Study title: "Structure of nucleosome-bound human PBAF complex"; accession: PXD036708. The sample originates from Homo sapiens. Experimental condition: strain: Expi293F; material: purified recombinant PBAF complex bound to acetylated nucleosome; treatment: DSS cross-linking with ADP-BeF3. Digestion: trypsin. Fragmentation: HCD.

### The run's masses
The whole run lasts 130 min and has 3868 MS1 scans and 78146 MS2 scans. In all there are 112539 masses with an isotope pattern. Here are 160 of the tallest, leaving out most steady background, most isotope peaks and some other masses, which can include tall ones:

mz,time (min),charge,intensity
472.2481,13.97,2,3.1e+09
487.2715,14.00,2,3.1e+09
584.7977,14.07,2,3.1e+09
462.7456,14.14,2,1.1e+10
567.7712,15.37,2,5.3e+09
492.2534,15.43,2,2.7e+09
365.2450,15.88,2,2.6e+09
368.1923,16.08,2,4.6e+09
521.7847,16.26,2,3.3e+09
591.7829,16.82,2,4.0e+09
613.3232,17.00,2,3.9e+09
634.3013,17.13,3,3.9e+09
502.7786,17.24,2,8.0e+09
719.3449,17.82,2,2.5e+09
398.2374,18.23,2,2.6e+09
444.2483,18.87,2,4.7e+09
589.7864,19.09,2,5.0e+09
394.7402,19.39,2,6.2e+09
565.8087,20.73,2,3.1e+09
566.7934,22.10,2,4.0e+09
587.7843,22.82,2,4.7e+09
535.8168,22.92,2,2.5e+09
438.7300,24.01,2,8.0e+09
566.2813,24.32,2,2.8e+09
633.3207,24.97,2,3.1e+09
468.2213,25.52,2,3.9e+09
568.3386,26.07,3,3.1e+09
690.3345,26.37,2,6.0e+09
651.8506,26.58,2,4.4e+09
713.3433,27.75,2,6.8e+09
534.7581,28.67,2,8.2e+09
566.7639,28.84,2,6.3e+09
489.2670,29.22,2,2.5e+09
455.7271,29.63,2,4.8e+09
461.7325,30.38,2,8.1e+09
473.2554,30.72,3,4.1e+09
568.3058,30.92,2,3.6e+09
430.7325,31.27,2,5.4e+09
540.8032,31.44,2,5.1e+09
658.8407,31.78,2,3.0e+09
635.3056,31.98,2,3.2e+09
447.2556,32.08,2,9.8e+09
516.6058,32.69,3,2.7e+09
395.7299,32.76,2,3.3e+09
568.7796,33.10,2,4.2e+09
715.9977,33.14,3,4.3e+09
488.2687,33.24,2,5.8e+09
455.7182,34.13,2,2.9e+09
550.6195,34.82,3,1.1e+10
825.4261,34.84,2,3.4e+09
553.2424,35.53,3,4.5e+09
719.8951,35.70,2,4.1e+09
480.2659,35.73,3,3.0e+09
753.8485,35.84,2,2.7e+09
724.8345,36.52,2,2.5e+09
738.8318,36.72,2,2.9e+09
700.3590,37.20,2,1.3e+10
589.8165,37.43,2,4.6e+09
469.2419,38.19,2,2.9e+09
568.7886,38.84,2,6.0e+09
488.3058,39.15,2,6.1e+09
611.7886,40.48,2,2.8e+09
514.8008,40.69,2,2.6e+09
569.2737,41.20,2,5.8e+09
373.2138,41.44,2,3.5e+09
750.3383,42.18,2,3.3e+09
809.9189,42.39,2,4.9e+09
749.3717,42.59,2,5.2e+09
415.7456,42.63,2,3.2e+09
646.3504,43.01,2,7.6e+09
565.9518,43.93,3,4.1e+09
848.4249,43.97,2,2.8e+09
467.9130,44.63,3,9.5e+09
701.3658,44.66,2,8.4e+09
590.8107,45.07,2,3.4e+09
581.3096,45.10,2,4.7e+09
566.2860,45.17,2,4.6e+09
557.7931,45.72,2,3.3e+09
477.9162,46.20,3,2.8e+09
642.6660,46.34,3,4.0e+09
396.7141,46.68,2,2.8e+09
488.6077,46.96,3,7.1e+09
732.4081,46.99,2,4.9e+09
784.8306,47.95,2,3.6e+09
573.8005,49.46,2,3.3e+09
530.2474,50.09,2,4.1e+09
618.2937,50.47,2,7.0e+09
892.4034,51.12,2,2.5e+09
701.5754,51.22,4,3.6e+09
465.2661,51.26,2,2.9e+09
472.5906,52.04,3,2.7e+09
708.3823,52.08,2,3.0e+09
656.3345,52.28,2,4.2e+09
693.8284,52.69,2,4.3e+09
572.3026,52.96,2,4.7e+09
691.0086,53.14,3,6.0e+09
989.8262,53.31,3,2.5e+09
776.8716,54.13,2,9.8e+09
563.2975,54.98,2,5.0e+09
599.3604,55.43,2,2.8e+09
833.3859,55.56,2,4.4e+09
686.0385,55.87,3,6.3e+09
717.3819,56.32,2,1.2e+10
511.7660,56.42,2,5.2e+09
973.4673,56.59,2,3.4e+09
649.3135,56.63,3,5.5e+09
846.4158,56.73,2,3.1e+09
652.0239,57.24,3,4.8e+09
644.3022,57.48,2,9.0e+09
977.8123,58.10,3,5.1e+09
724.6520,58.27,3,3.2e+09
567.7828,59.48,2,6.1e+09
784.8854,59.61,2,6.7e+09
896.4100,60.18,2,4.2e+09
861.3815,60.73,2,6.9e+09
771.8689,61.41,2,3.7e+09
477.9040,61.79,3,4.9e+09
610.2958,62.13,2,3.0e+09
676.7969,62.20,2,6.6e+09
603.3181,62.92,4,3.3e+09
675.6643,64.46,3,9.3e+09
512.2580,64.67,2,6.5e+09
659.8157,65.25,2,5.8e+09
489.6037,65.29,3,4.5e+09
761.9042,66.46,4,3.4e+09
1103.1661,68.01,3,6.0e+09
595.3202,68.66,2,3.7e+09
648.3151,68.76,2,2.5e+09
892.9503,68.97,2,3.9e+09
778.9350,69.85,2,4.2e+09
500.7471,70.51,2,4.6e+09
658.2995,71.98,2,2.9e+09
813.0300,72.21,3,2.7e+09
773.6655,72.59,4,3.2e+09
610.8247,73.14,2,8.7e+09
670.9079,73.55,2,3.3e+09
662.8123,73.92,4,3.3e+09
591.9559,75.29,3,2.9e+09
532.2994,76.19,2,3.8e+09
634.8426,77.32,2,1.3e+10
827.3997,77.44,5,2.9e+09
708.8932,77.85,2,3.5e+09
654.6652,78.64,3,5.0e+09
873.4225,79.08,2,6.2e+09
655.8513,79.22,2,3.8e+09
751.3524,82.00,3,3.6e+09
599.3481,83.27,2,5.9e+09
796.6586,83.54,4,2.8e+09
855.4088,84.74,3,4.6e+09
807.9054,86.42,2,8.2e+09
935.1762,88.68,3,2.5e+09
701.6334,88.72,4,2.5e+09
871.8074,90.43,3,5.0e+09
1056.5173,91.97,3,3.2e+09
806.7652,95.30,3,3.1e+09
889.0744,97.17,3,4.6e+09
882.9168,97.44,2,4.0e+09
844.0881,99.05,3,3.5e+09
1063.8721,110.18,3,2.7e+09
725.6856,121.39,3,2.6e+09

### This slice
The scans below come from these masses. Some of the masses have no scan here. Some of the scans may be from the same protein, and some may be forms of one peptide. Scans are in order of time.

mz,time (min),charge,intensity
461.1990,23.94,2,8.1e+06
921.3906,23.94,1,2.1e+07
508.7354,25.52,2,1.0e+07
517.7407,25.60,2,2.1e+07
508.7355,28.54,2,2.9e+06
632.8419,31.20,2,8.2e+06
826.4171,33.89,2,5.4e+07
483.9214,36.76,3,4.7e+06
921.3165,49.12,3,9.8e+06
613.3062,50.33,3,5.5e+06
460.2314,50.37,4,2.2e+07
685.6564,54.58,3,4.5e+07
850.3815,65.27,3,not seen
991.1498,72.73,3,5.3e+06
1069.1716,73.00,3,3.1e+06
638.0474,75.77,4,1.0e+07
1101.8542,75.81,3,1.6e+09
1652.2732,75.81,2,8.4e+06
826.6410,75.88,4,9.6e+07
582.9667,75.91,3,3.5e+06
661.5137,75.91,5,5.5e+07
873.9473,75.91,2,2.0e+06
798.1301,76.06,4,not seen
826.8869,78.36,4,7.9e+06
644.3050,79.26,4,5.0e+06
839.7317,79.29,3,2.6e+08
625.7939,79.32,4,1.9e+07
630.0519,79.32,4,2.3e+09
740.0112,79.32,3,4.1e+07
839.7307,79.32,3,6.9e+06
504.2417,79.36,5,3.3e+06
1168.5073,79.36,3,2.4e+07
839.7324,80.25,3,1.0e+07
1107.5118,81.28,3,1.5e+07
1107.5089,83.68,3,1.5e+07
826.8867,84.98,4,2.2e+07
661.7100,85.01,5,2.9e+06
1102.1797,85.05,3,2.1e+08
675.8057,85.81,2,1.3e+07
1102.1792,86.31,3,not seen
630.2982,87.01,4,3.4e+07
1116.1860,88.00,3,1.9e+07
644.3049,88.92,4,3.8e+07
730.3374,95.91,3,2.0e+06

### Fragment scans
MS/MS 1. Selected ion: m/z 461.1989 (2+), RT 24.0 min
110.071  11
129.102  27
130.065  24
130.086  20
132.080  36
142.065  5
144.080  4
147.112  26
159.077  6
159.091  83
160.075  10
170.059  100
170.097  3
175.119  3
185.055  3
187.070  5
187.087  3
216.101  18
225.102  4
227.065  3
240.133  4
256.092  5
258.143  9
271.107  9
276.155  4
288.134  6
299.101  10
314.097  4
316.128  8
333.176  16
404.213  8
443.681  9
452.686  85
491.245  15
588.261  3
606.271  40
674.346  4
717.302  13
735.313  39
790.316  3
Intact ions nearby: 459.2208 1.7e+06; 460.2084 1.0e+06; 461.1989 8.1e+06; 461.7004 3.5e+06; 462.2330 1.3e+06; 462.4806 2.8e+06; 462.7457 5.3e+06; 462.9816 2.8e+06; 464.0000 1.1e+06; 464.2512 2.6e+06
Ion assignments: 129.102 y1-H2O; 130.086 y1-NH3; 147.112 y1; 159.077 int(SA); 159.091 Imm-W; 187.070 int(GE); 258.143 y2-H2O; 276.155 y2; 288.134 a2; 316.128 b2; 333.176 y3; 404.213 y4; 452.686 precursor-NH3++; 491.245 y5; 588.261 y6-H2O; 606.271 y6; 717.302 y7-H2O; 735.313 y7
Possible sequences:
* WEDSAGEK | 0.99

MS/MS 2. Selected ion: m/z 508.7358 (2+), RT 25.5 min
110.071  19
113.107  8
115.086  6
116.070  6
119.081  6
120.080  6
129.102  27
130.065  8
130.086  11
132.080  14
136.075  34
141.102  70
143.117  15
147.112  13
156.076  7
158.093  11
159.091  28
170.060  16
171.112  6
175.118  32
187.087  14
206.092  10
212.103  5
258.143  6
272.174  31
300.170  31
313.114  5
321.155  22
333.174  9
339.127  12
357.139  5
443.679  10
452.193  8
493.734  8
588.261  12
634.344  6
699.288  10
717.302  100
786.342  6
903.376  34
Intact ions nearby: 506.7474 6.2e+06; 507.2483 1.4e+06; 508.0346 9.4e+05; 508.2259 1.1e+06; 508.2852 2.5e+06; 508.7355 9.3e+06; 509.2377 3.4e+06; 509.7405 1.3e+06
Ion assignments: 129.102 y1-H2O; 130.086 y1-NH3; 147.112 y1; 159.091 Imm-W; 258.143 y2-H2O; 272.174 a2; 300.170 b2; 313.114 int(D[Dehydrated]SAG); 333.174 y3; 443.679 y8-NH3++; 452.193 y8++; 588.261 y6; 699.288 y7-H2O; 717.302 y7; 903.376 y8
Possible sequences:
* LWED[Dehydrated]SAGEK | 0.50
* LWEDS[Dehydrated]AGEK | 0.35
The doubt is over which residue is modified.

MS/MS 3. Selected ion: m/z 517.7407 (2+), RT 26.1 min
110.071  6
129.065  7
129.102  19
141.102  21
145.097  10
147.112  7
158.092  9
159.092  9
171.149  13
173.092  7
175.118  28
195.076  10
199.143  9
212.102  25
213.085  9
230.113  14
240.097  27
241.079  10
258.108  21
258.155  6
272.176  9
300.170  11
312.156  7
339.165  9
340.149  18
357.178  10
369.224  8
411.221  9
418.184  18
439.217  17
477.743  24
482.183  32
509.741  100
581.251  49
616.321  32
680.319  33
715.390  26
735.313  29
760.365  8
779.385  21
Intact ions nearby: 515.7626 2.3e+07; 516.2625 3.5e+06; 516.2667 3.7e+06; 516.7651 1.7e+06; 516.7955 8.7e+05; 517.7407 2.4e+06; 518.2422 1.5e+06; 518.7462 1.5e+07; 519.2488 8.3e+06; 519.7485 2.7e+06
Ion assignments: 129.102 y1-H2O; 147.112 y1; 159.092 Imm-W; 272.176 a2; 300.170 b2; 735.313 y7
Possible sequences:
* LWEDSAGEK | 0.90

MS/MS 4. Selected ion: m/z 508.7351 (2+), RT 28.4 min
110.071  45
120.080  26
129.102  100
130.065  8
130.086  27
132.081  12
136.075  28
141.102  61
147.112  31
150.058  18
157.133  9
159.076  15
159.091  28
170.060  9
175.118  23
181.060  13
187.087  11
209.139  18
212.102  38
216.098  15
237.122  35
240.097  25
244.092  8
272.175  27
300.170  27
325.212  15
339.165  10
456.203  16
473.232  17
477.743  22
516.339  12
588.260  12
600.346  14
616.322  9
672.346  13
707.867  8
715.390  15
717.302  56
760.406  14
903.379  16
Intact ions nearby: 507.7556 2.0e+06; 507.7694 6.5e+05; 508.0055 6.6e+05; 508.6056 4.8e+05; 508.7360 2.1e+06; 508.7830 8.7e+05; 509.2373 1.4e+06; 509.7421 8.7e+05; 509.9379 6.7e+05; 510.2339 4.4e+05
Compared with scan 3, this peptide measures about 18.01 Da lighter. Shared peaks include scan 3's b2 and y1. Shifted by that mass: scan 3's y7 to 717.302.
Ion assignments: 129.102 y1-H2O; 130.086 y1-NH3; 147.112 y1; 159.091 Imm-W; 237.122 y5++; 272.175 a2; 300.170 b2; 456.203 y5-NH3; 473.232 y5; 588.260 y6; 717.302 y7; 903.379 y8
Possible sequences:
* LWEDS[Dehydrated]AGEK | 0.55
* LWEDSAGE[Dehydrated]K | 0.30
The doubt is over which residue is modified.

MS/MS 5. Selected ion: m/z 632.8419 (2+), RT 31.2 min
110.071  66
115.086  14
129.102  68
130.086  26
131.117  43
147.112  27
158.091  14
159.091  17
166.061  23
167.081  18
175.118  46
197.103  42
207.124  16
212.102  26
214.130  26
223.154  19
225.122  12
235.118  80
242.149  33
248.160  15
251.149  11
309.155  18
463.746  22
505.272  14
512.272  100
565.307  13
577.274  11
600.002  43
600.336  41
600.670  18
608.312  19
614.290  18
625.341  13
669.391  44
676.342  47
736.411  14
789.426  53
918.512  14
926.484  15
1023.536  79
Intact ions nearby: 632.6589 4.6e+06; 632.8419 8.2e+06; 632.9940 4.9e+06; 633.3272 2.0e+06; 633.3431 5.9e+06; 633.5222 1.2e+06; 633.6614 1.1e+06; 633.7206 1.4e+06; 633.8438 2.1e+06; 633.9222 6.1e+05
Ion assignments: 110.071 Imm-H; 158.091 y1-NH3; 175.118 y1; 207.124 int(PH-CO); 223.154 int(HI-CO); 225.122 b2-NH3; 235.118 int(PH); 242.149 b2; 251.149 int(HI); 463.746 y7++; 512.272 y8++; 577.274 y4; 676.342 y5; 789.426 y6; 926.484 y7; 1023.536 y8
Possible sequences:
* LQPHIVC[Carbamidomethyl]IER | 0.99

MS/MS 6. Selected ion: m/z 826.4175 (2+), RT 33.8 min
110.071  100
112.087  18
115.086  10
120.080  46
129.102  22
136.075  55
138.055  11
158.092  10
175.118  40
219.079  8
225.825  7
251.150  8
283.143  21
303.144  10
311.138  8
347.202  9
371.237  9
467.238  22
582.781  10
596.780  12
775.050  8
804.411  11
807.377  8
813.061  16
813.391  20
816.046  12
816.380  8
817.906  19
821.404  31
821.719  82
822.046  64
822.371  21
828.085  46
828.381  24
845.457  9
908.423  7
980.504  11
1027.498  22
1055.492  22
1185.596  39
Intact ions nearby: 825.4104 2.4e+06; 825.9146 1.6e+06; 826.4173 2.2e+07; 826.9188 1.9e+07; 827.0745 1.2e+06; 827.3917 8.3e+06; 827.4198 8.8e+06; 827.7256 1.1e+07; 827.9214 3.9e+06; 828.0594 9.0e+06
Ion assignments: 110.071 Imm-H; 112.087 Imm-R-NH3; 120.080 Imm-F; 136.075 Imm-Y; 158.092 y1-NH3; 175.118 y1; 251.150 int(HL); 283.143 a2; 311.138 b2; 347.202 y3; 467.238 b3; 596.780 b9++; 807.377 b6; 817.906 precursor-NH3++; 845.457 y7; 908.423 b7; 1027.498 a8; 1055.492 b8; 1185.596 y10
Possible sequences:
* FYRPNETFHLATR | 0.99

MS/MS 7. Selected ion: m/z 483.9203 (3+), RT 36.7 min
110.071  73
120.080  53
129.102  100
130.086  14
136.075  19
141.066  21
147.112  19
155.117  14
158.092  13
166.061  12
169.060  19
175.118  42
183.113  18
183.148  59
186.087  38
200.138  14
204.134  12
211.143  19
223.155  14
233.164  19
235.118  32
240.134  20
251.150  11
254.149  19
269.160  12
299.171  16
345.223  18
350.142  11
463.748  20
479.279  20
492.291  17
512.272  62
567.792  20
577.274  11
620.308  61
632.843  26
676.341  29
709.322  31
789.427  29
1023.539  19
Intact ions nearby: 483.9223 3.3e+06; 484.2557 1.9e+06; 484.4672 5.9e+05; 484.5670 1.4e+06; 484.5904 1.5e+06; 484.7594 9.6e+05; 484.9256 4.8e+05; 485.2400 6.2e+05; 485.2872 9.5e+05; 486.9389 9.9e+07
Against scan 5, the neutral mass is about 185.07 Da heavier. The peaks in common include scan 5's y1, y4, y5, y6, y7++, y8 and y8++.
Ion assignments: 110.071 Imm-H; 158.092 a2; 169.060 b2-NH3; 175.118 y1; 186.087 b2; 299.171 b3; 463.748 y7++; 512.272 y8++; 567.792 y9-NH3++; 577.274 y4; 632.843 y10++; 676.341 y5; 789.427 y6; 1023.539 y8
Possible sequences:
* ANLQPHIVC[Carbamidomethyl]IER | 0.90

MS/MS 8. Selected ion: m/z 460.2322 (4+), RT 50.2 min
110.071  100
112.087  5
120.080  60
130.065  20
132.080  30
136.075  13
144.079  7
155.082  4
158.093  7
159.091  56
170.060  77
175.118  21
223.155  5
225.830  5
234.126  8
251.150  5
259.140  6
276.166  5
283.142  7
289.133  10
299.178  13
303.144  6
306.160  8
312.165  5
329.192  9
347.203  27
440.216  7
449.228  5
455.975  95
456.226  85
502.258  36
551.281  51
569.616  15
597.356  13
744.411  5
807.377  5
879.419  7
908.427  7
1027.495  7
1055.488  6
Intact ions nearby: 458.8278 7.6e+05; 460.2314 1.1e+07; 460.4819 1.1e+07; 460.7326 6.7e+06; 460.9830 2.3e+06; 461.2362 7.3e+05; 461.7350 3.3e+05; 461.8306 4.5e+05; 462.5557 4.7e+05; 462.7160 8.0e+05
Ion assignments: 110.071 Imm-H; 112.087 Imm-R-NH3; 120.080 Imm-F; 136.075 Imm-Y; 158.093 y1-NH3; 159.091 Imm-W; 175.118 y1; 223.155 int(HL-CO); 251.150 int(HL); 259.140 y2-NH3; 276.166 y2; 299.178 y5++; 306.160 a2; 329.192 y3-H2O; 347.203 y3; 455.975 precursor-NH3++++; 456.226 precursor-NH3++++ isotope; 502.258 y12+++; 551.281 y13+++; 744.411 y6
Possible sequences:
* WFYRPNETFHLATR | 0.99

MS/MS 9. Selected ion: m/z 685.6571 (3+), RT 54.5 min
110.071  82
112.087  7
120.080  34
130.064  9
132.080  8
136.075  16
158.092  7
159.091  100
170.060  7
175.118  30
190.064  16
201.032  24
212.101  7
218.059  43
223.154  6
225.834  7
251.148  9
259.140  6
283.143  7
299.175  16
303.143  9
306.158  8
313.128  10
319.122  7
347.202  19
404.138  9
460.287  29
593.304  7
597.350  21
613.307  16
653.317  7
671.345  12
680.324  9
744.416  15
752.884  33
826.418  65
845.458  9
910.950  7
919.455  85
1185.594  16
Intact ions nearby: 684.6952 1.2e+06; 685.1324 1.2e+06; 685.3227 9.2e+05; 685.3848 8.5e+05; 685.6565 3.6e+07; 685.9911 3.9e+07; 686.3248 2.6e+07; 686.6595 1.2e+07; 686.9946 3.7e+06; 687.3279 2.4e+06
Compared with scan 8, the neutral mass is about 217.05 Da heavier. The peaks in common include that scan's y1, y3, y5++ and y6.
Ion assignments: 110.071 Imm-H; 112.087 Imm-R-NH3; 120.080 Imm-F; 136.075 Imm-Y; 158.092 y1-NH3; 159.091 Imm-W; 175.118 y1; 190.064 a2; 212.101 int(PN); 218.059 b2; 223.154 int(HL-CO); 251.148 int(HL); 259.140 y2-NH3; 299.175 y5++; 347.202 y3; 404.138 b3; 460.287 y4; 593.304 y10++; 597.350 y5; 613.307 y14+++; 653.317 int(WFYR); 671.345 y11++; 744.416 y6; 752.884 y12++; 826.418 y13++; 845.458 y7; 910.950 y14-NH3++; 919.455 y14++; 1185.594 y10
Possible sequences:
* GC[Carbamidomethyl]WFYRPNETFHLATR | 0.99

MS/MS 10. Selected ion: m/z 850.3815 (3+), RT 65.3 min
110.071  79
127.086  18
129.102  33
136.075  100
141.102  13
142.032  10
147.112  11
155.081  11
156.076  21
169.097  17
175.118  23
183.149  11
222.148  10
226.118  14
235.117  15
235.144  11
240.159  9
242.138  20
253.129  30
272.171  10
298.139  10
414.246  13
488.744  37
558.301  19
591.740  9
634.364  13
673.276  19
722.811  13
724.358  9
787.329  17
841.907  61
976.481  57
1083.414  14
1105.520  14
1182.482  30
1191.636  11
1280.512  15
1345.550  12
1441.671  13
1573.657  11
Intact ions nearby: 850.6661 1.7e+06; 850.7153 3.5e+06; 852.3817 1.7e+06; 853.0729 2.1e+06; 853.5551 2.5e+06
Ion assignments: 110.071 Imm-H; 136.075 Imm-Y; 141.102 int(PA-CO); 156.076 y1; 169.097 int(PA); 226.118 int(QP); 235.117 y2-H2O; 253.129 y2; 298.139 int(EPA); 488.744 y9++; 591.740 b10++; 673.276 b11++; 722.811 b12++; 787.329 b13++; 976.481 y9; 1083.414 b9; 1105.520 y10; 1182.482 b10; 1345.550 b11; 1573.657 b13
Possible sequences:
* NSM[Oxidation]YHVGDYVYVEPAEANLQPH | 0.90

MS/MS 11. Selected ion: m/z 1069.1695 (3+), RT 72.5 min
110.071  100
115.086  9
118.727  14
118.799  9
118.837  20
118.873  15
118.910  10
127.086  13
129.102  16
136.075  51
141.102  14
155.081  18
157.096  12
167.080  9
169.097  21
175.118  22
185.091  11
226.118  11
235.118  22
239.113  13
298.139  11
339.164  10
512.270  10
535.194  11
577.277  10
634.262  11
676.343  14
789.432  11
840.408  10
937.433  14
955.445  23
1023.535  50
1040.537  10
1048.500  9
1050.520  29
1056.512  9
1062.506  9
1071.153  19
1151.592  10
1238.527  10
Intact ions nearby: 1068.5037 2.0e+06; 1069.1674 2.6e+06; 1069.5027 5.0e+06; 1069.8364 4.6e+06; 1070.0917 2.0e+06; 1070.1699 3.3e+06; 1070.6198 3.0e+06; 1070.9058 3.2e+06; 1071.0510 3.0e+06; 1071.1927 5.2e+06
Compared with scan 7, the neutral mass is about 1755.75 Da heavier. Recurring here: that scan's y1, y4, y5, y6, y8 and y8++.
Ion assignments: 110.071 Imm-H; 129.102 int(VG-CO); 136.075 Imm-Y; 141.102 int(PA-CO); 157.096 int(VG); 169.097 int(PA); 175.118 y1; 226.118 int(QP); 235.118 int(PH); 298.139 int(EPA); 512.270 y8++; 535.194 b4; 577.277 y4; 634.262 b5; 676.343 y5; 789.432 y6; 1023.535 y8; 1151.592 y9
Possible sequences:
* SM[Oxidation]YHVGDYVYVEPAEANLQPHIVC[Carbamidomethyl]IER | 0.90

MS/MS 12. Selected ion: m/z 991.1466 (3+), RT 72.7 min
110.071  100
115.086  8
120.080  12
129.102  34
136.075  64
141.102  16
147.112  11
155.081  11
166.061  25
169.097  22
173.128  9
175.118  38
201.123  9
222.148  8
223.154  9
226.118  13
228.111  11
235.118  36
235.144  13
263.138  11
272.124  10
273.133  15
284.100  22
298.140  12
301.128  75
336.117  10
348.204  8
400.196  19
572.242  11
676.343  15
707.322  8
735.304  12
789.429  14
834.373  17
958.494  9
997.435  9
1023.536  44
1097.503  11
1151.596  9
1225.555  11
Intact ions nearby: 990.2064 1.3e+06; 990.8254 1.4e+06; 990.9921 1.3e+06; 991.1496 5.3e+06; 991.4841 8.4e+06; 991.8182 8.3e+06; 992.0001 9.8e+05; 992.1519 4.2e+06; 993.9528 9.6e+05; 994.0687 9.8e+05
Compared with scan 7, this peptide measures about 1521.68 Da heavier. The peaks in common include that scan's y1, y5, y6 and y8.
Ion assignments: 110.071 Imm-H; 136.075 Imm-Y; 141.102 int(PA-CO); 169.097 int(PA); 175.118 y1; 226.118 int(QP); 235.118 int(PH); 235.144 int(YV-CO); 263.138 int(YV); 272.124 int(VGD); 273.133 a2; 298.140 int(EPA); 301.128 b2; 336.117 int(GDY); 348.204 int(PHI); 400.196 b3; 572.242 b5; 676.343 y5; 735.304 b6; 789.429 y6; 834.373 b7; 997.435 b8; 1023.536 y8; 1151.596 y9; 1225.555 b10
Possible sequences:
* YHVGDYVYVEPAEANLQPHIVC[Carbamidomethyl]IER | 0.99

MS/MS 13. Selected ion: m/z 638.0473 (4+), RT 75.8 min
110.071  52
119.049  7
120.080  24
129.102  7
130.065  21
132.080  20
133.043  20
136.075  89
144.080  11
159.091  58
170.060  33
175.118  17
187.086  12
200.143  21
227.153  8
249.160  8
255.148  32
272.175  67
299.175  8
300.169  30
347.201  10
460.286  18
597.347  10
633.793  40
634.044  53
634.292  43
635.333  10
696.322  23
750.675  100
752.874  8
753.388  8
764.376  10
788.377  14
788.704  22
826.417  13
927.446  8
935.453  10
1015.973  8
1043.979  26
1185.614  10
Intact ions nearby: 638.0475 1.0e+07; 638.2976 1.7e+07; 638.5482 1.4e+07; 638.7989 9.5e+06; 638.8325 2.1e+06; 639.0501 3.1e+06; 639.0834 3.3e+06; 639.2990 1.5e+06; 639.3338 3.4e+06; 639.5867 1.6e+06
Relative to scan 9, this peptide measures about 494.21 Da heavier. Shared peaks include that scan's y1, y3, y4, y5, y5++ and y13++.
Ion assignments: 110.071 Imm-H; 120.080 Imm-F; 133.043 Imm-C(cam); 136.075 Imm-Y; 159.091 Imm-W; 175.118 y1; 272.175 a2; 299.175 y5++; 300.169 b2; 347.201 y3; 460.286 y4; 597.347 y5; 633.793 precursor-NH3++++; 634.044 precursor-NH3++++ isotope; 634.292 precursor-NH3++++ 2nd isotope; 696.322 y16+++; 750.675 y17+++; 788.377 y18+++; 826.417 y13++; 935.453 y14++; 1043.979 y16++
Possible sequences:
* WLYGC[Carbamidomethyl]W[Dioxidation]FYRPNETFHLATR | 0.90

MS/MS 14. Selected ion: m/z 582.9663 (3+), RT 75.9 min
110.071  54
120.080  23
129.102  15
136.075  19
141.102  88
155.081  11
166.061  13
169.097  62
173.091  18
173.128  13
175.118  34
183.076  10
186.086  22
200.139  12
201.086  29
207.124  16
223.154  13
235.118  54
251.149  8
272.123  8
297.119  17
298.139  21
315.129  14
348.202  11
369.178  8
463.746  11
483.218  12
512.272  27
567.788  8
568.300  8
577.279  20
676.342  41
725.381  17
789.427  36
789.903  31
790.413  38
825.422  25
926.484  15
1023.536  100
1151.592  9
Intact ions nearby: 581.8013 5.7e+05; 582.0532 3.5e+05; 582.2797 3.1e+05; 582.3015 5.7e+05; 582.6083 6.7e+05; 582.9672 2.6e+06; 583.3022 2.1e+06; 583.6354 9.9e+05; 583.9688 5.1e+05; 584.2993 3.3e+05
Against scan 7, this peptide measures about 297.14 Da heavier. Recurring here: that scan's y1, y4, y5, y6, y7++, y8 and y8++. Moved by the same mass: that scan's b2 to 483.218 (b5 here).
Ion assignments: 110.071 Imm-H; 141.102 a2; 169.097 b2; 173.091 int(AE-CO); 175.118 y1; 183.076 int(AE-H2O); 186.086 int(AN); 201.086 int(AE); 207.124 int(PH-CO); 223.154 int(HI-CO); 235.118 int(PH); 251.149 int(HI); 272.123 int(AEA); 297.119 int(EAN-H2O); 298.139 b3; 315.129 int(EAN); 348.202 int(PHI); 369.178 b4; 463.746 y7++; 483.218 b5; 512.272 y8++; 567.788 y9-NH3++; 577.279 y4; 676.342 y5; 725.381 y12++; 789.427 y6; 789.903 y13++; 825.422 y14++; 926.484 y7; 1023.536 y8; 1151.592 y9
Possible sequences:
* PAEANLQPHIVC[Carbamidomethyl]IER | 0.99

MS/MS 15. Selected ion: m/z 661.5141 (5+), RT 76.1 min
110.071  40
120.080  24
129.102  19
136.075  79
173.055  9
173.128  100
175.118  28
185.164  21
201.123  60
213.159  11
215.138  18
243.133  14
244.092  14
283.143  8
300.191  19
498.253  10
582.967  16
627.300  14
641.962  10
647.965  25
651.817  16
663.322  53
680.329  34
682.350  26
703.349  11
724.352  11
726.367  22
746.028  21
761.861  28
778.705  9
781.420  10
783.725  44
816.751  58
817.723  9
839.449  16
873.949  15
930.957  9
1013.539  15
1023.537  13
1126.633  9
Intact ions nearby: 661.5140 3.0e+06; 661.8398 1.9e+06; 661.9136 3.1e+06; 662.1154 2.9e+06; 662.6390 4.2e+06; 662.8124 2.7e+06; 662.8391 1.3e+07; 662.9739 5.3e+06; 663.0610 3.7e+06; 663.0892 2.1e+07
Ion assignments: 110.071 Imm-H; 136.075 Imm-Y; 175.118 y1; 582.967 y15+++; 873.949 y15++; 1023.537 y8
Possible sequences:
* NSMYHVGDYVYVEPAEANLQPHIVC[Carbamidomethyl]IER | 0.60

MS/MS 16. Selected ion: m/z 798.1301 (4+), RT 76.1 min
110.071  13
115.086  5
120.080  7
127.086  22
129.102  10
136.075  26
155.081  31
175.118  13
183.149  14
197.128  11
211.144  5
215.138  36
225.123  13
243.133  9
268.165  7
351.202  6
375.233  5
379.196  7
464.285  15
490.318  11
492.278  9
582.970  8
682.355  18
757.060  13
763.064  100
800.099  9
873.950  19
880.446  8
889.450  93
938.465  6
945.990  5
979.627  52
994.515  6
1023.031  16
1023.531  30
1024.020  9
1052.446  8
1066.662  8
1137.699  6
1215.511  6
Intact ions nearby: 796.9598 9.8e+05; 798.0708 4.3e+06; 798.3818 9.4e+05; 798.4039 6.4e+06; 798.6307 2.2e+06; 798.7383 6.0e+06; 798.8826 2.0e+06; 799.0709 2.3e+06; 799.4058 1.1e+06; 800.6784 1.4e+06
Relative to scan 12, the neutral mass is about 218.07 Da heavier. The peaks in common include that scan's y1 and y8. Shifted by that mass: that scan's b7 to 1052.446 (b9 here), b8 to 1215.511 (b10 here).
Ion assignments: 110.071 Imm-H; 136.075 Imm-Y; 175.118 y1; 582.970 y15+++; 873.950 y15++; 938.465 y16++; 1023.531 y8; 1052.446 b9; 1215.511 b10
Possible sequences:
* SMYHVGDYVYVEPAEANLQPHIVC[Carbamidomethyl]IER | 0.60

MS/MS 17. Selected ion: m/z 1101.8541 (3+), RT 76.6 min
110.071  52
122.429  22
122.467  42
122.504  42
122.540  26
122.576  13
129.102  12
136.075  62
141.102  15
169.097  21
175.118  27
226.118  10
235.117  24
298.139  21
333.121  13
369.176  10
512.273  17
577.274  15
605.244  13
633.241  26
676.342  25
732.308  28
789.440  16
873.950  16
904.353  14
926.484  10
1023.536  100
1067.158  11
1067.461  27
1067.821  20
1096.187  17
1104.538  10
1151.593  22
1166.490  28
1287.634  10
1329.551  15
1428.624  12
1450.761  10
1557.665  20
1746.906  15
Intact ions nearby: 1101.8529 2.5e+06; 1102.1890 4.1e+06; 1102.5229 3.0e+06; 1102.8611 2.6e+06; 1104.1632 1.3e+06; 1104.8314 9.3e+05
Against scan 12, the neutral mass is about 332.12 Da heavier. Recurring here: scan 12's y1, y5, y8 and y9. Moved by the same mass: that scan's b2 to 633.241 (b5 here), b3 to 732.308 (b6 here), b5 to 904.353 (b8 here), b7 to 1166.490 (b10 here), b8 to 1329.551 (b11 here).
Ion assignments: 110.071 Imm-H; 136.075 Imm-Y; 141.102 int(PA-CO); 169.097 int(PA); 175.118 y1; 226.118 int(QP); 235.117 int(PH); 298.139 int(EPA); 333.121 b3; 369.176 int(PAEA); 512.273 y8++; 577.274 y4; 605.244 a5; 633.241 b5; 676.342 y5; 732.308 b6; 873.950 y15++; 904.353 b8; 926.484 y7; 1023.536 y8; 1096.187 precursor-NH3+++; 1151.593 y9; 1166.490 b10; 1329.551 b11; 1428.624 b12; 1557.665 b13; 1746.906 y15
Possible sequences:
* NSMYHVGDYVYVEPAEANLQPHIVC[Carbamidomethyl]IER | 0.99

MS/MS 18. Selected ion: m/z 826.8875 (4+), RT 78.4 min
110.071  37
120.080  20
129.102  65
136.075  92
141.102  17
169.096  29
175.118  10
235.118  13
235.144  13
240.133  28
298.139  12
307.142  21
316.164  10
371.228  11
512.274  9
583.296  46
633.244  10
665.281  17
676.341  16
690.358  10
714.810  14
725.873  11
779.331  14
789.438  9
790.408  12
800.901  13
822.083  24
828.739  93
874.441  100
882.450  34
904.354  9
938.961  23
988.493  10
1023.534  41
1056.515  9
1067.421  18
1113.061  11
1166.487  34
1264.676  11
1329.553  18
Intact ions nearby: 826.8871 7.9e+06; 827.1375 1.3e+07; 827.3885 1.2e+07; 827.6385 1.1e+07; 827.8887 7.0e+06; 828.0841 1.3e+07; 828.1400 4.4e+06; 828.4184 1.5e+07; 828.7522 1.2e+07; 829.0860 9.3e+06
Against scan 17, this peptide measures about 0.98 Da heavier. The peaks in common include that scan's b5, b8, b10, b11, y1, y5, y8 and y8++. Shifted by that mass, divided by the ion's charge: that scan's y15++ to 874.441.
Ion assignments: 110.071 Imm-H; 136.075 Imm-Y; 141.102 int(PA-CO); 169.096 int(PA); 175.118 y1; 235.118 int(PH); 298.139 int(EPA); 512.274 y8++; 583.296 y15+++; 633.244 b5; 665.281 b11++; 676.341 y5; 690.358 y11++; 714.810 b12++; 725.873 y12++; 779.331 b13++; 874.441 y15++; 904.354 b8; 938.961 y16++; 988.493 y17++; 1023.534 y8; 1067.421 b9; 1166.487 b10; 1264.676 y10; 1329.553 b11
Possible sequences:
* NSMYHVGDYVYVEPAEAN[Deamidated]LQPHIVC[Carbamidomethyl]IER | 0.95

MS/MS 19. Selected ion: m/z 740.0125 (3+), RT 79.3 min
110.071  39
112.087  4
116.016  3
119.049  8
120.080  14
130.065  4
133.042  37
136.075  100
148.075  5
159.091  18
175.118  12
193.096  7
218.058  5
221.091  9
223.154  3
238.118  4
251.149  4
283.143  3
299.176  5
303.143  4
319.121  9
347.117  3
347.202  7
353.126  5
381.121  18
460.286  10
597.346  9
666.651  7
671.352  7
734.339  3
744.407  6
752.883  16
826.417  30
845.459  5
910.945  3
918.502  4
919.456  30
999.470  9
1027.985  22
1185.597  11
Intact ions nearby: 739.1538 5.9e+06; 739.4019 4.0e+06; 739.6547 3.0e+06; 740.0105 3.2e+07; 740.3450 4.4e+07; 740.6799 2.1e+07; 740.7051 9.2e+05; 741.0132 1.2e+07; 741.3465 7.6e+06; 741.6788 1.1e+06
Compared with scan 9, this peptide measures about 163.07 Da heavier. Shared peaks include scan 9's y5++, y6, y7, y10, y11++, y12++, y13++ and y14++. Moved by the same mass: scan 9's b2 to 381.121 (b3 here).
Ion assignments: 110.071 Imm-H; 112.087 Imm-R-NH3; 120.080 Imm-F; 133.042 Imm-C(cam); 136.075 Imm-Y; 159.091 Imm-W; 175.118 y1; 193.096 a2; 218.058 int(GC[Carbamidomethyl]); 221.091 b2; 223.154 int(HL-CO); 251.149 int(HL); 299.176 y5++; 319.121 int(C[Carbamidomethyl]W-CO); 347.117 int(C[Carbamidomethyl]W); 347.202 y3; 353.126 a3; 381.121 b3; 460.286 y4; 597.346 y5; 666.651 y15+++; 671.352 y11++; 734.339 precursor-NH3+++; 744.407 y6; 752.883 y12++; 826.417 y13++; 845.459 y7; 910.945 y14-NH3++; 919.456 y14++; 999.470 y15++; 1027.985 y16++; 1185.597 y10
Possible sequences:
* YGC[Carbamidomethyl]WFYRPNETFHLATR | 0.99

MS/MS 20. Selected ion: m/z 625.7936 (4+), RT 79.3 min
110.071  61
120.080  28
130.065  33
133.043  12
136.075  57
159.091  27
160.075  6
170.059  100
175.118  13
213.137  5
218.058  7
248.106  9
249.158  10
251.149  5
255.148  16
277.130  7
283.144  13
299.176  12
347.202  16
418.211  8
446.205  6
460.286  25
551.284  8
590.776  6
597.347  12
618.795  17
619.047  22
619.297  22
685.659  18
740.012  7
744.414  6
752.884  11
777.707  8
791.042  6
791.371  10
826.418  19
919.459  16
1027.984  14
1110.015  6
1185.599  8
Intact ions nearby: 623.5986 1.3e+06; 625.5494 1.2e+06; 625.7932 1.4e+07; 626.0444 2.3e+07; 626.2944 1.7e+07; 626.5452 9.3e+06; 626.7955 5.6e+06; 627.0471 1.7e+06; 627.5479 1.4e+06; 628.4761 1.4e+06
Ion assignments: none
Possible sequences: unidentified

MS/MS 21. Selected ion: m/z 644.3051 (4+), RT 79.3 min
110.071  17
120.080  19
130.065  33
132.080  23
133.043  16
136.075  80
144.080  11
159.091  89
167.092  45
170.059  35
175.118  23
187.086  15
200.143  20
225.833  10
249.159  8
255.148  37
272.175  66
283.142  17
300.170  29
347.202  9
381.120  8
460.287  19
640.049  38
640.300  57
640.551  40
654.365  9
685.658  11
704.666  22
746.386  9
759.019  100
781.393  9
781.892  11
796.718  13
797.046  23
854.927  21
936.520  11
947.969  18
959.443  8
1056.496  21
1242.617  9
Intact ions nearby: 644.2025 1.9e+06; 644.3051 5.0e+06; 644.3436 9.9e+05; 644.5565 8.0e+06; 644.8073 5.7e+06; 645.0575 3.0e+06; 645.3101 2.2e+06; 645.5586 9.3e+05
Compared with scan 13, this peptide measures about 25.03 Da heavier. The peaks in common include that scan's b2, y1, y3 and y4. Moved by the same mass, divided by the ion's charge: that scan's y14++ to 947.969, y16++ to 1056.496, y16+++ to 704.666, y17+++ to 759.019, y18+++ to 796.718.
Ion assignments: 110.071 Imm-H; 120.080 Imm-F; 133.043 Imm-C(cam); 136.075 Imm-Y; 159.091 Imm-W; 175.118 y1; 272.175 a2; 300.170 b2; 347.202 y3; 381.120 int(YGC[Carbamidomethyl]); 460.287 y4; 640.049 precursor-NH3++++; 640.300 precursor-NH3++++ isotope; 640.551 precursor-NH3++++ 2nd isotope; 654.365 y5; 685.658 y15+++; 704.666 y16+++; 759.019 y17+++; 781.393 y12++; 781.892 y12++ isotope; 796.718 y18+++; 797.046 y18+++ isotope; 854.927 y13++; 947.969 y14++; 1056.496 y16++; 1242.617 y10
Possible sequences:
* WLYGC[Carbamidomethyl]WFYRPNETFH[Carbamidomethyl]LATR | 0.90

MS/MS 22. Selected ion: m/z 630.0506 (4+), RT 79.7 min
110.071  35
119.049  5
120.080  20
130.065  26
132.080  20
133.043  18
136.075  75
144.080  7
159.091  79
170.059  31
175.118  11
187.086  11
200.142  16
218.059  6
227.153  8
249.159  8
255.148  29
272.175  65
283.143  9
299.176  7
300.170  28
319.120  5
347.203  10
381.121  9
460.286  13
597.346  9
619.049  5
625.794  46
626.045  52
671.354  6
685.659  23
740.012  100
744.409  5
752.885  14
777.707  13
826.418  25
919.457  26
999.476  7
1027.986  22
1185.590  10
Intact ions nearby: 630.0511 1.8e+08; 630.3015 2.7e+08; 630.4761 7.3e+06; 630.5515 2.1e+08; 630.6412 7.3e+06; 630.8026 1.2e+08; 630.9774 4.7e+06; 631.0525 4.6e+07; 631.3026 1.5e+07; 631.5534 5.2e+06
Compared with scan 21, this peptide measures about 57.02 Da lighter. The peaks in common include scan 21's b2, y1, y3 and y4. Moved by the same mass, divided by the ion's charge: that scan's y5 to 597.346, y10 to 1185.590, y12++ to 752.885, y13++ to 826.418, y14++ to 919.457.
Ion assignments: 110.071 Imm-H; 120.080 Imm-F; 133.043 Imm-C(cam); 136.075 Imm-Y; 159.091 Imm-W; 175.118 y1; 218.059 int(GC[Carbamidomethyl]); 272.175 a2; 299.176 y5++; 300.170 b2; 347.203 y3; 381.121 int(YGC[Carbamidomethyl]); 460.286 y4; 597.346 y5; 625.794 precursor-NH3++++; 626.045 precursor-NH3++++ isotope; 671.354 y11++; 685.659 y16+++; 740.012 y17+++; 744.409 y6; 752.885 y12++; 777.707 y18+++; 826.418 y13++; 919.457 y14++; 999.476 y15++; 1027.986 y16++; 1185.590 y10
Possible sequences:
* WLYGC[Carbamidomethyl]WFYRPNETFHLATR | 0.99

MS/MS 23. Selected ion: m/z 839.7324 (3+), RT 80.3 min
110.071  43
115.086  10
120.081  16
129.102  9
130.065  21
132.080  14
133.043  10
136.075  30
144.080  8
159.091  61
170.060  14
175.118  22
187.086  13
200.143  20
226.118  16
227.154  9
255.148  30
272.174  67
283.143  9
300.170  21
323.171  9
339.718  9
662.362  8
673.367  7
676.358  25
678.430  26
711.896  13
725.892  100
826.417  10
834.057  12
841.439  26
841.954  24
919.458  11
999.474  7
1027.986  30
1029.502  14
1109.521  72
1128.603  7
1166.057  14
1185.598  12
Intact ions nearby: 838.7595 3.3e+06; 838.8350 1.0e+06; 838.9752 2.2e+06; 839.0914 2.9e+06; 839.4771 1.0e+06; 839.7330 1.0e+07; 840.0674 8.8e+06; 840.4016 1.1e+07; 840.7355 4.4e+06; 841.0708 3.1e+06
Same neutral mass as scan 22, in a different charge state. Shared peaks include scan 22's b2, y1, y10, y13++, y14++, y15++ and y16++.
Ion assignments: 110.071 Imm-H; 120.081 Imm-F; 133.043 Imm-C(cam); 136.075 Imm-Y; 159.091 Imm-W; 175.118 y1; 272.174 a2; 300.170 b2; 826.417 y13++; 834.057 precursor-NH3+++; 919.458 y14++; 999.474 y15++; 1027.986 y16++; 1109.521 y17++; 1166.057 y18++; 1185.598 y10
Possible sequences:
* WLYGC[Carbamidomethyl]WFYRPNETFHLATR | 0.90

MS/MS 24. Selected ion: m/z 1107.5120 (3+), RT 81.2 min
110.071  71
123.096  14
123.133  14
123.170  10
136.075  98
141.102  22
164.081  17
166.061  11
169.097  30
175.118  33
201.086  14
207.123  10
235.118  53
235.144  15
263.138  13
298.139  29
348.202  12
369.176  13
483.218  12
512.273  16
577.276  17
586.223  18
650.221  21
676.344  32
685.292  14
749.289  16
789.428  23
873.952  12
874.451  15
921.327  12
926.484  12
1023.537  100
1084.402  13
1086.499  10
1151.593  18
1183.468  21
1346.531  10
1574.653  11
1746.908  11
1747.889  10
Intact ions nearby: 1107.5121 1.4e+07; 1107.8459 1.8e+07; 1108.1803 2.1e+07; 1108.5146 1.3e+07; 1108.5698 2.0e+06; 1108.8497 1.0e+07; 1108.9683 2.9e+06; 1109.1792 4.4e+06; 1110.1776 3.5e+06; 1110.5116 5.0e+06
Relative to scan 18, the neutral mass is about 15.99 Da heavier. The peaks in common include scan 18's y1, y5, y8 and y8++.
Ion assignments: 110.071 Imm-H; 136.075 Imm-Y; 141.102 int(PA-CO); 169.097 int(PA); 175.118 y1; 201.086 int(AE); 207.123 int(PH-CO); 235.118 int(PH); 235.144 int(YV-CO); 263.138 int(YV); 298.139 int(EPA); 348.202 int(PHI); 369.176 int(PAEA); 483.218 int(PAEAN); 512.273 y8++; 577.276 y4; 586.223 b5-CH4SO; 650.221 b5; 676.344 y5; 685.292 b6-CH4SO; 749.289 b6; 789.428 y6; 873.952 y15++; 874.451 y15++ isotope; 921.327 b8; 926.484 y7; 1023.537 y8; 1084.402 b9; 1151.593 y9; 1183.468 b10; 1346.531 b11; 1574.653 b13; 1746.908 y15
Possible sequences:
* N[Deamidated]SM[Oxidation]YHVGDYVYVEPAEANLQPHIVC[Carbamidomethyl]IER | 0.95

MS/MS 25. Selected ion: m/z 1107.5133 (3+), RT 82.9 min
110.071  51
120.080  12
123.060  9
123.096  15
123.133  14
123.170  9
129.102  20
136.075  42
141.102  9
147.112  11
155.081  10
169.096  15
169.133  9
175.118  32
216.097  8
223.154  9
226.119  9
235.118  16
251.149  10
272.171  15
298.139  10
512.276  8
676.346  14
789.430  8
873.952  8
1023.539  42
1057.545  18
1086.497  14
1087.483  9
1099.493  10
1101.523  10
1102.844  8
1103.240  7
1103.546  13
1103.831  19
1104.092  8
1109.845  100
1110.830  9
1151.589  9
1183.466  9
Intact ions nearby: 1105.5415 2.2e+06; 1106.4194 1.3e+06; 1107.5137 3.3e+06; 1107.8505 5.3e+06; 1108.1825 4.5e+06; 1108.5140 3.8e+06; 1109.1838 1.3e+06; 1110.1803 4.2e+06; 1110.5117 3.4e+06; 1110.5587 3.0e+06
Same precursor as scan 24, but 2 min later. Recurring here: scan 24's b10, y1, y5, y6, y8, y8++, y9 and y15++.
Ion assignments: 110.071 Imm-H; 136.075 Imm-Y; 175.118 y1; 298.139 int(EPA); 512.276 y8++; 676.346 y5; 789.430 y6; 873.952 y15++; 1023.539 y8; 1101.523 precursor-H2O+++; 1151.589 y9; 1183.466 b10
Possible sequences:
* N[Deamidated]SM[Oxidation]YHVGDYVYVEPAEANLQPHIVC[Carbamidomethyl]IER | 0.70

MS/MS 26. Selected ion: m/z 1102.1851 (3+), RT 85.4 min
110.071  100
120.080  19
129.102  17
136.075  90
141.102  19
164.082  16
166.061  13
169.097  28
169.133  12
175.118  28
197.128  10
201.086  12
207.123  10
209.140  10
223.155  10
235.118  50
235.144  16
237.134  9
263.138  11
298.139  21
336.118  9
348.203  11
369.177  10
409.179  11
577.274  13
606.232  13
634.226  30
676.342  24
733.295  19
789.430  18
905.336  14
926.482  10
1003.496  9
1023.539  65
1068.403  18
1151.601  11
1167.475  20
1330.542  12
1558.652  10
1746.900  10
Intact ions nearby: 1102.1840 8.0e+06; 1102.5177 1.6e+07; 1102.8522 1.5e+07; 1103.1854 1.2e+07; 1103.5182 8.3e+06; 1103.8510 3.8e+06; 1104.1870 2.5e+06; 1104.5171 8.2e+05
Same neutral mass as scan 18, in a different charge state, but 7 min later. A modification may sit on another residue here, which would move the fragments between the two sites. The peaks in common include that scan's y1, y5 and y8.
Ion assignments: 110.071 Imm-H; 136.075 Imm-Y; 141.102 int(PA-CO); 169.097 int(PA); 175.118 y1; 201.086 int(AE); 207.123 int(PH-CO); 209.140 int(HV-CO); 235.118 int(PH); 235.144 int(YV-CO); 237.134 int(HV); 263.138 int(YV); 298.139 int(EPA); 336.118 int(GDY); 348.203 int(PHI); 369.177 int(PAEA); 409.179 int(HVGD); 577.274 y4; 606.232 a5; 634.226 b5; 676.342 y5; 733.295 b6; 789.430 y6; 905.336 b8; 926.482 y7; 1023.539 y8; 1068.403 b9; 1151.601 y9; 1167.475 b10; 1330.542 b11; 1558.652 b13; 1746.900 y15
Possible sequences:
* N[Deamidated]SMYHVGDYVYVEPAEANLQPHIVC[Carbamidomethyl]IER | 0.85

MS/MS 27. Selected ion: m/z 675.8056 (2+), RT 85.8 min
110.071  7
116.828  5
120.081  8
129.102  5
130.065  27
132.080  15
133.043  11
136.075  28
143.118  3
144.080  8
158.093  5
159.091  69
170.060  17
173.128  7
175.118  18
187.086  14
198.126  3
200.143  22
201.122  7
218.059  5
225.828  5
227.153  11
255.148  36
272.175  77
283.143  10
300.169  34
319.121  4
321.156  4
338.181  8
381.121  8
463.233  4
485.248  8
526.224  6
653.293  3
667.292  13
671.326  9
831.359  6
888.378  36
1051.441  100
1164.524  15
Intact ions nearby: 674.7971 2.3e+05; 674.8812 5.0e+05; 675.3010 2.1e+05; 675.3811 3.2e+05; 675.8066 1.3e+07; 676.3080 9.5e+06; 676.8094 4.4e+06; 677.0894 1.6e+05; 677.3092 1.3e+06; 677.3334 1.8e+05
Compared with scan 23, the neutral mass is about 1166.58 Da lighter. Shared peaks include scan 23's b2 and y1. Moved by the same mass, divided by the ion's charge: scan 23's y17++ to 526.224 (y7++ here).
Ion assignments: 120.081 Imm-F; 133.043 Imm-C(cam); 136.075 Imm-Y; 158.093 y1-NH3; 159.091 Imm-W; 175.118 y1; 218.059 int(GC[Carbamidomethyl]); 272.175 a2; 300.169 b2; 321.156 y2-NH3; 338.181 y2; 381.121 int(YGC[Carbamidomethyl]); 463.233 b3; 485.248 y3; 526.224 y7++; 667.292 precursor-NH3++; 671.326 y4; 831.359 y5; 888.378 y6; 1051.441 y7; 1164.524 y8
Possible sequences:
* WLYGC[Carbamidomethyl]WFYR | 0.99

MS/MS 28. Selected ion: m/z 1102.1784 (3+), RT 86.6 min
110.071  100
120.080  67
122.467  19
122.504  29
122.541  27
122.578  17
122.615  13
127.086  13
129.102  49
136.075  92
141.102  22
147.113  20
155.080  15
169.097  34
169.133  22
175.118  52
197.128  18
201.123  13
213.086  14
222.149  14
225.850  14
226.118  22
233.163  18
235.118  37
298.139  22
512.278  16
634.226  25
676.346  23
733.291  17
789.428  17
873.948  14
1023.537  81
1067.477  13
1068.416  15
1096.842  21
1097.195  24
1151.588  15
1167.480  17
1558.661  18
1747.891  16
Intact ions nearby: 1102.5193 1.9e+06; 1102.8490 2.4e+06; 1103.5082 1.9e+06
The same neutral mass as scan 18, in a different charge state, but 8 min later. A modification may sit on another residue here, which would move the fragments between the two sites. Shared peaks include scan 18's y1, y5, y8 and y8++.
Ion assignments: 110.071 Imm-H; 136.075 Imm-Y; 141.102 int(PA-CO); 169.097 int(PA); 175.118 y1; 226.118 int(QP); 235.118 int(PH); 298.139 int(EPA); 512.278 y8++; 634.226 b5; 676.346 y5; 733.291 b6; 789.428 y6; 873.948 y15++; 1023.537 y8; 1068.416 b9; 1151.588 y9; 1167.480 b10; 1558.661 b13
Possible sequences:
* N[Deamidated]SMYHVGDYVYVEPAEANLQPHIVC[Carbamidomethyl]IER | 0.85

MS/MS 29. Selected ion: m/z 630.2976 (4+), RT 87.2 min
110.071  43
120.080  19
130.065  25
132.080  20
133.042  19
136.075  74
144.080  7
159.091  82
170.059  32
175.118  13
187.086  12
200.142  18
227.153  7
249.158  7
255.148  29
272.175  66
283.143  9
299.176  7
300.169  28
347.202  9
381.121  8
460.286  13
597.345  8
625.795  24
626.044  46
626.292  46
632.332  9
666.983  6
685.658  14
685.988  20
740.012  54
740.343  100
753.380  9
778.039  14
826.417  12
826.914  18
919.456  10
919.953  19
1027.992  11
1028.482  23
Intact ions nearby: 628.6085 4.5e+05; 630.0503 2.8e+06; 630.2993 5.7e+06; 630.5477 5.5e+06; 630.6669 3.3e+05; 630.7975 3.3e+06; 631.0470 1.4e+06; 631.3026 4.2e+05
Relative to scan 23, this peptide measures about 0.99 Da heavier. The peaks in common include that scan's b2 and y1. Moved by the same mass, divided by the ion's charge: scan 23's y13++ to 826.914, y14++ to 919.953, y16++ to 1028.482.
Ion assignments: 110.071 Imm-H; 120.080 Imm-F; 133.042 Imm-C(cam); 136.075 Imm-Y; 159.091 Imm-W; 175.118 y1; 272.175 a2; 299.176 y5++; 300.169 b2; 347.202 y3; 381.121 int(YGC[Carbamidomethyl]); 460.286 y4; 597.345 y5; 625.795 precursor-H2O++++; 626.044 precursor-NH3++++; 626.292 precursor-NH3++++ isotope; 666.983 y15+++; 685.988 y16+++; 740.343 y17+++; 753.380 y12++; 778.039 y18+++; 826.914 y13++; 919.953 y14++; 1028.482 y16++
Possible sequences:
* WLYGC[Carbamidomethyl]WFYRPN[Deamidated]ETFHLATR | 0.90

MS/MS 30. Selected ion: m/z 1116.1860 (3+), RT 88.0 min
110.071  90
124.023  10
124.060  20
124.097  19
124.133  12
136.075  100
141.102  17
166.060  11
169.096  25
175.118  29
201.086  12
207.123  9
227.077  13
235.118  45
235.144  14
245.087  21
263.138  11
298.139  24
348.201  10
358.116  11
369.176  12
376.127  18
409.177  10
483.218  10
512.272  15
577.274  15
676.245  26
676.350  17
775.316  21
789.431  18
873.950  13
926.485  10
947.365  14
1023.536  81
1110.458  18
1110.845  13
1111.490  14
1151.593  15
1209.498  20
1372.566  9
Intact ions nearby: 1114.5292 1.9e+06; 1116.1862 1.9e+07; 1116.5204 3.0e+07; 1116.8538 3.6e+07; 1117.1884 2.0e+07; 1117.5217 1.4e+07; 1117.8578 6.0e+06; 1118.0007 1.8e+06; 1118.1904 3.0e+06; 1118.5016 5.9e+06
Against scan 17, the neutral mass is about 43.00 Da heavier. Shared peaks include scan 17's y1, y4, y7, y8, y8++, y9 and y15++. Shifted by that mass: that scan's b3 to 376.127, b5 to 676.245, b6 to 775.316, b8 to 947.365, b10 to 1209.498.
Ion assignments: 110.071 Imm-H; 136.075 Imm-Y; 141.102 int(PA-CO); 169.096 int(PA); 175.118 y1; 201.086 int(AE); 207.123 int(PH-CO); 227.077 b2-H2O; 235.118 int(PH); 235.144 int(YV-CO); 245.087 b2; 263.138 int(YV); 298.139 int(EPA); 348.201 int(PHI); 358.116 b3-H2O; 369.176 int(PAEA); 376.127 b3; 483.218 int(PAEAN); 512.272 y8++; 577.274 y4; 676.245 b5; 775.316 b6; 789.431 y6; 873.950 y15++; 926.485 y7; 947.365 b8; 1023.536 y8; 1151.593 y9; 1209.498 b10; 1372.566 b11
Possible sequences:
* [Carbamyl]-NSMYHVGDYVYVEPAEANLQPHIVC[Carbamidomethyl]IER | 0.85

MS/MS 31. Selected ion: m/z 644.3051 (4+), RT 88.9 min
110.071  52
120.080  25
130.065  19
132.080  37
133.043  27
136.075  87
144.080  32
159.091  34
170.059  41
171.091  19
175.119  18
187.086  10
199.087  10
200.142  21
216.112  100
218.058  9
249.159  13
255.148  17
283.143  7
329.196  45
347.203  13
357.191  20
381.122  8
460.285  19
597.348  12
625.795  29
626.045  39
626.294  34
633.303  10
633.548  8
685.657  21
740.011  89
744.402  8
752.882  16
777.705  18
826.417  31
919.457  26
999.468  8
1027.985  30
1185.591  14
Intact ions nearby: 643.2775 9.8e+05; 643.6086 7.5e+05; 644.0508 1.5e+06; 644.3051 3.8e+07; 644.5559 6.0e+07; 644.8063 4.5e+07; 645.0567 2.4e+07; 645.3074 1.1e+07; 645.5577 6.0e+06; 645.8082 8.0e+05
Ion assignments: 110.071 Imm-H; 120.080 Imm-F; 133.043 Imm-C(cam); 136.075 Imm-Y; 159.091 Imm-W; 175.119 y1; 216.112 a1; 218.058 int(GC[Carbamidomethyl]); 329.196 a2; 347.203 y3; 357.191 b2; 381.122 int(YGC[Carbamidomethyl]); 460.285 y4; 597.348 y5; 685.657 y16+++; 740.011 y17+++; 752.882 y12++; 777.705 y18+++; 826.417 y13++; 919.457 y14++; 999.468 y15++; 1027.985 y16++; 1185.591 y10
Possible sequences:
* [Carbamidomethyl]-WLYGC[Carbamidomethyl]WFYRPNETFHLATR | 0.35

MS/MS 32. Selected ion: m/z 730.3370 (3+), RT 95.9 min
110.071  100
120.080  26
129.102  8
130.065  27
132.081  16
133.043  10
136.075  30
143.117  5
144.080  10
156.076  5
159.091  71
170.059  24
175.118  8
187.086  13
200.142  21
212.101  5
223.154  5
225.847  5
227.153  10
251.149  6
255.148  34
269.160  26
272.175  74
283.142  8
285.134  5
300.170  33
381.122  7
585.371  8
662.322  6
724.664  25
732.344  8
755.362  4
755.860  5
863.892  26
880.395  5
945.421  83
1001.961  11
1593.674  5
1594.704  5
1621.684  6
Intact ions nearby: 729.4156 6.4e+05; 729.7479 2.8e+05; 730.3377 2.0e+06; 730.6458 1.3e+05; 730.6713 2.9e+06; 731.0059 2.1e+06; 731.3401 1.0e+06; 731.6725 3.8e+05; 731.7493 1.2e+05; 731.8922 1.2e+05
Against scan 22, this peptide measures about 328.18 Da lighter. Recurring here: that scan's b2. Shifted by that mass, divided by the ion's charge: scan 22's y5 to 269.160 (y2 here), y13++ to 662.322 (y10++ here), y14++ to 755.362 (y11++ here), y16++ to 863.892 (y13++ here).
Ion assignments: 110.071 Imm-H; 120.080 Imm-F; 133.043 Imm-C(cam); 136.075 Imm-Y; 159.091 Imm-W; 212.101 int(PN); 251.149 y2-H2O; 269.160 y2; 272.175 a2; 285.134 int(FH); 300.170 b2; 381.122 int(YGC[Carbamidomethyl]); 662.322 y10++; 724.664 precursor-NH3+++; 755.362 y11++; 755.860 y11++ isotope; 863.892 y13++; 945.421 y14++; 1001.961 y15++
Possible sequences:
* WLYGC[Carbamidomethyl]WFYRPNETFHL | 0.90

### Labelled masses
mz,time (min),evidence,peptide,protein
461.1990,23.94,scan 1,WEDSAGEK,PBRM1
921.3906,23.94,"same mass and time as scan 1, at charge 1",WEDSAGEK,PBRM1
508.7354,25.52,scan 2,LWED[Dehydrated]SAGEK (site uncertain),PBRM1
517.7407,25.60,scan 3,LWEDSAGEK,PBRM1
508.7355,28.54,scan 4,LWEDS[Dehydrated]AGEK (site uncertain),PBRM1
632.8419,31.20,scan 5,LQPHIVC[Carbamidomethyl]IER,PBRM1
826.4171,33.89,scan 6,FYRPNETFHLATR,PBRM1
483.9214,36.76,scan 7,ANLQPHIVC[Carbamidomethyl]IER,PBRM1
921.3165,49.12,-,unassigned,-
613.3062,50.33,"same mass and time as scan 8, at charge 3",WFYRPNETFHLATR,PBRM1
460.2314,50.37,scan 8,WFYRPNETFHLATR,PBRM1
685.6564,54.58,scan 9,GC[Carbamidomethyl]WFYRPNETFHLATR,PBRM1
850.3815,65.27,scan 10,NSM[Oxidation]YHVGDYVYVEPAEANLQPH,PBRM1
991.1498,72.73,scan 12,YHVGDYVYVEPAEANLQPHIVC[Carbamidomethyl]IER,PBRM1
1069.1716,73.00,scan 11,SM[Oxidation]YHVGDYVYVEPAEANLQPHIVC[Carbamidomethyl]IER,PBRM1
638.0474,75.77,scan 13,WLYGC[Carbamidomethyl]W[Dioxidation]FYRPNETFHLATR,PBRM1
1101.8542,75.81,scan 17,NSMYHVGDYVYVEPAEANLQPHIVC[Carbamidomethyl]IER,PBRM1
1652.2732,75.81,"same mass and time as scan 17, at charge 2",NSMYHVGDYVYVEPAEANLQPHIVC[Carbamidomethyl]IER,PBRM1
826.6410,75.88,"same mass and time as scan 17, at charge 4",NSMYHVGDYVYVEPAEANLQPHIVC[Carbamidomethyl]IER,PBRM1
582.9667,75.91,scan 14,PAEANLQPHIVC[Carbamidomethyl]IER,PBRM1
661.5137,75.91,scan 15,NSMYHVGDYVYVEPAEANLQPHIVC[Carbamidomethyl]IER (uncertain),"PBRM1, if the peptide is right"
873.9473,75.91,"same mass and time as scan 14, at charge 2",PAEANLQPHIVC[Carbamidomethyl]IER,PBRM1
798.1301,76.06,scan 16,SMYHVGDYVYVEPAEANLQPHIVC[Carbamidomethyl]IER (uncertain),"PBRM1, if the peptide is right"
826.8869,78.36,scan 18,NSMYHVGDYVYVEPAEAN[Deamidated]LQPHIVC[Carbamidomethyl]IER,PBRM1
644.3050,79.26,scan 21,WLYGC[Carbamidomethyl]WFYRPNETFH[Carbamidomethyl]LATR,PBRM1
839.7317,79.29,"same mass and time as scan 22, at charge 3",WLYGC[Carbamidomethyl]WFYRPNETFHLATR,PBRM1
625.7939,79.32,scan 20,unassigned,-
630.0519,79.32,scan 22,WLYGC[Carbamidomethyl]WFYRPNETFHLATR,PBRM1
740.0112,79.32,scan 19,YGC[Carbamidomethyl]WFYRPNETFHLATR,PBRM1
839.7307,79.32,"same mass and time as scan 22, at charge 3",WLYGC[Carbamidomethyl]WFYRPNETFHLATR,PBRM1
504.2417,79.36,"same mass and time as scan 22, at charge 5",WLYGC[Carbamidomethyl]WFYRPNETFHLATR,PBRM1
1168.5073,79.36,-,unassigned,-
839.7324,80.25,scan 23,WLYGC[Carbamidomethyl]WFYRPNETFHLATR,PBRM1
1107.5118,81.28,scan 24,N[Deamidated]SM[Oxidation]YHVGDYVYVEPAEANLQPHIVC[Carbamidomethyl]IER,PBRM1
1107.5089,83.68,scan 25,N[Deamidated]SM[Oxidation]YHVGDYVYVEPAEANLQPHIVC[Carbamidomethyl]IER (uncertain),"PBRM1, if the peptide is right"
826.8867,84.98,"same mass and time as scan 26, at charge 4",N[Deamidated]SMYHVGDYVYVEPAEANLQPHIVC[Carbamidomethyl]IER,PBRM1
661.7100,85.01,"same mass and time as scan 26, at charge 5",N[Deamidated]SMYHVGDYVYVEPAEANLQPHIVC[Carbamidomethyl]IER,PBRM1
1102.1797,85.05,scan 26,N[Deamidated]SMYHVGDYVYVEPAEANLQPHIVC[Carbamidomethyl]IER,PBRM1
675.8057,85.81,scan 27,WLYGC[Carbamidomethyl]WFYR,PBRM1
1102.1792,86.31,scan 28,N[Deamidated]SMYHVGDYVYVEPAEANLQPHIVC[Carbamidomethyl]IER,PBRM1
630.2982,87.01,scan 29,WLYGC[Carbamidomethyl]WFYRPN[Deamidated]ETFHLATR,PBRM1
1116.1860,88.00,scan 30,[Carbamyl]-NSMYHVGDYVYVEPAEANLQPHIVC[Carbamidomethyl]IER,PBRM1
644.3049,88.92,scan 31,[Carbamidomethyl]-WLYGC[Carbamidomethyl]WFYRPNETFHLATR (only a guess),"PBRM1, if the peptide is right"
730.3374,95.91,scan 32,WLYGC[Carbamidomethyl]WFYRPNETFHL,PBRM1

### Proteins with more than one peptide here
- Scans 1, 2, 3, 4, 5, 6, 7, 8, 9, 10, 11, 12, 13, 14, 17, 18, 19, 21, 22, 23, 24, 26, 27, 28, 29, 30 and 32: 16 peptides of Protein polybromo-1 (PBRM1, Q86U86). These scans cover residues 955-1010 of its 1689 residues. Scans 15, 16, 25 and 31 may belong here too.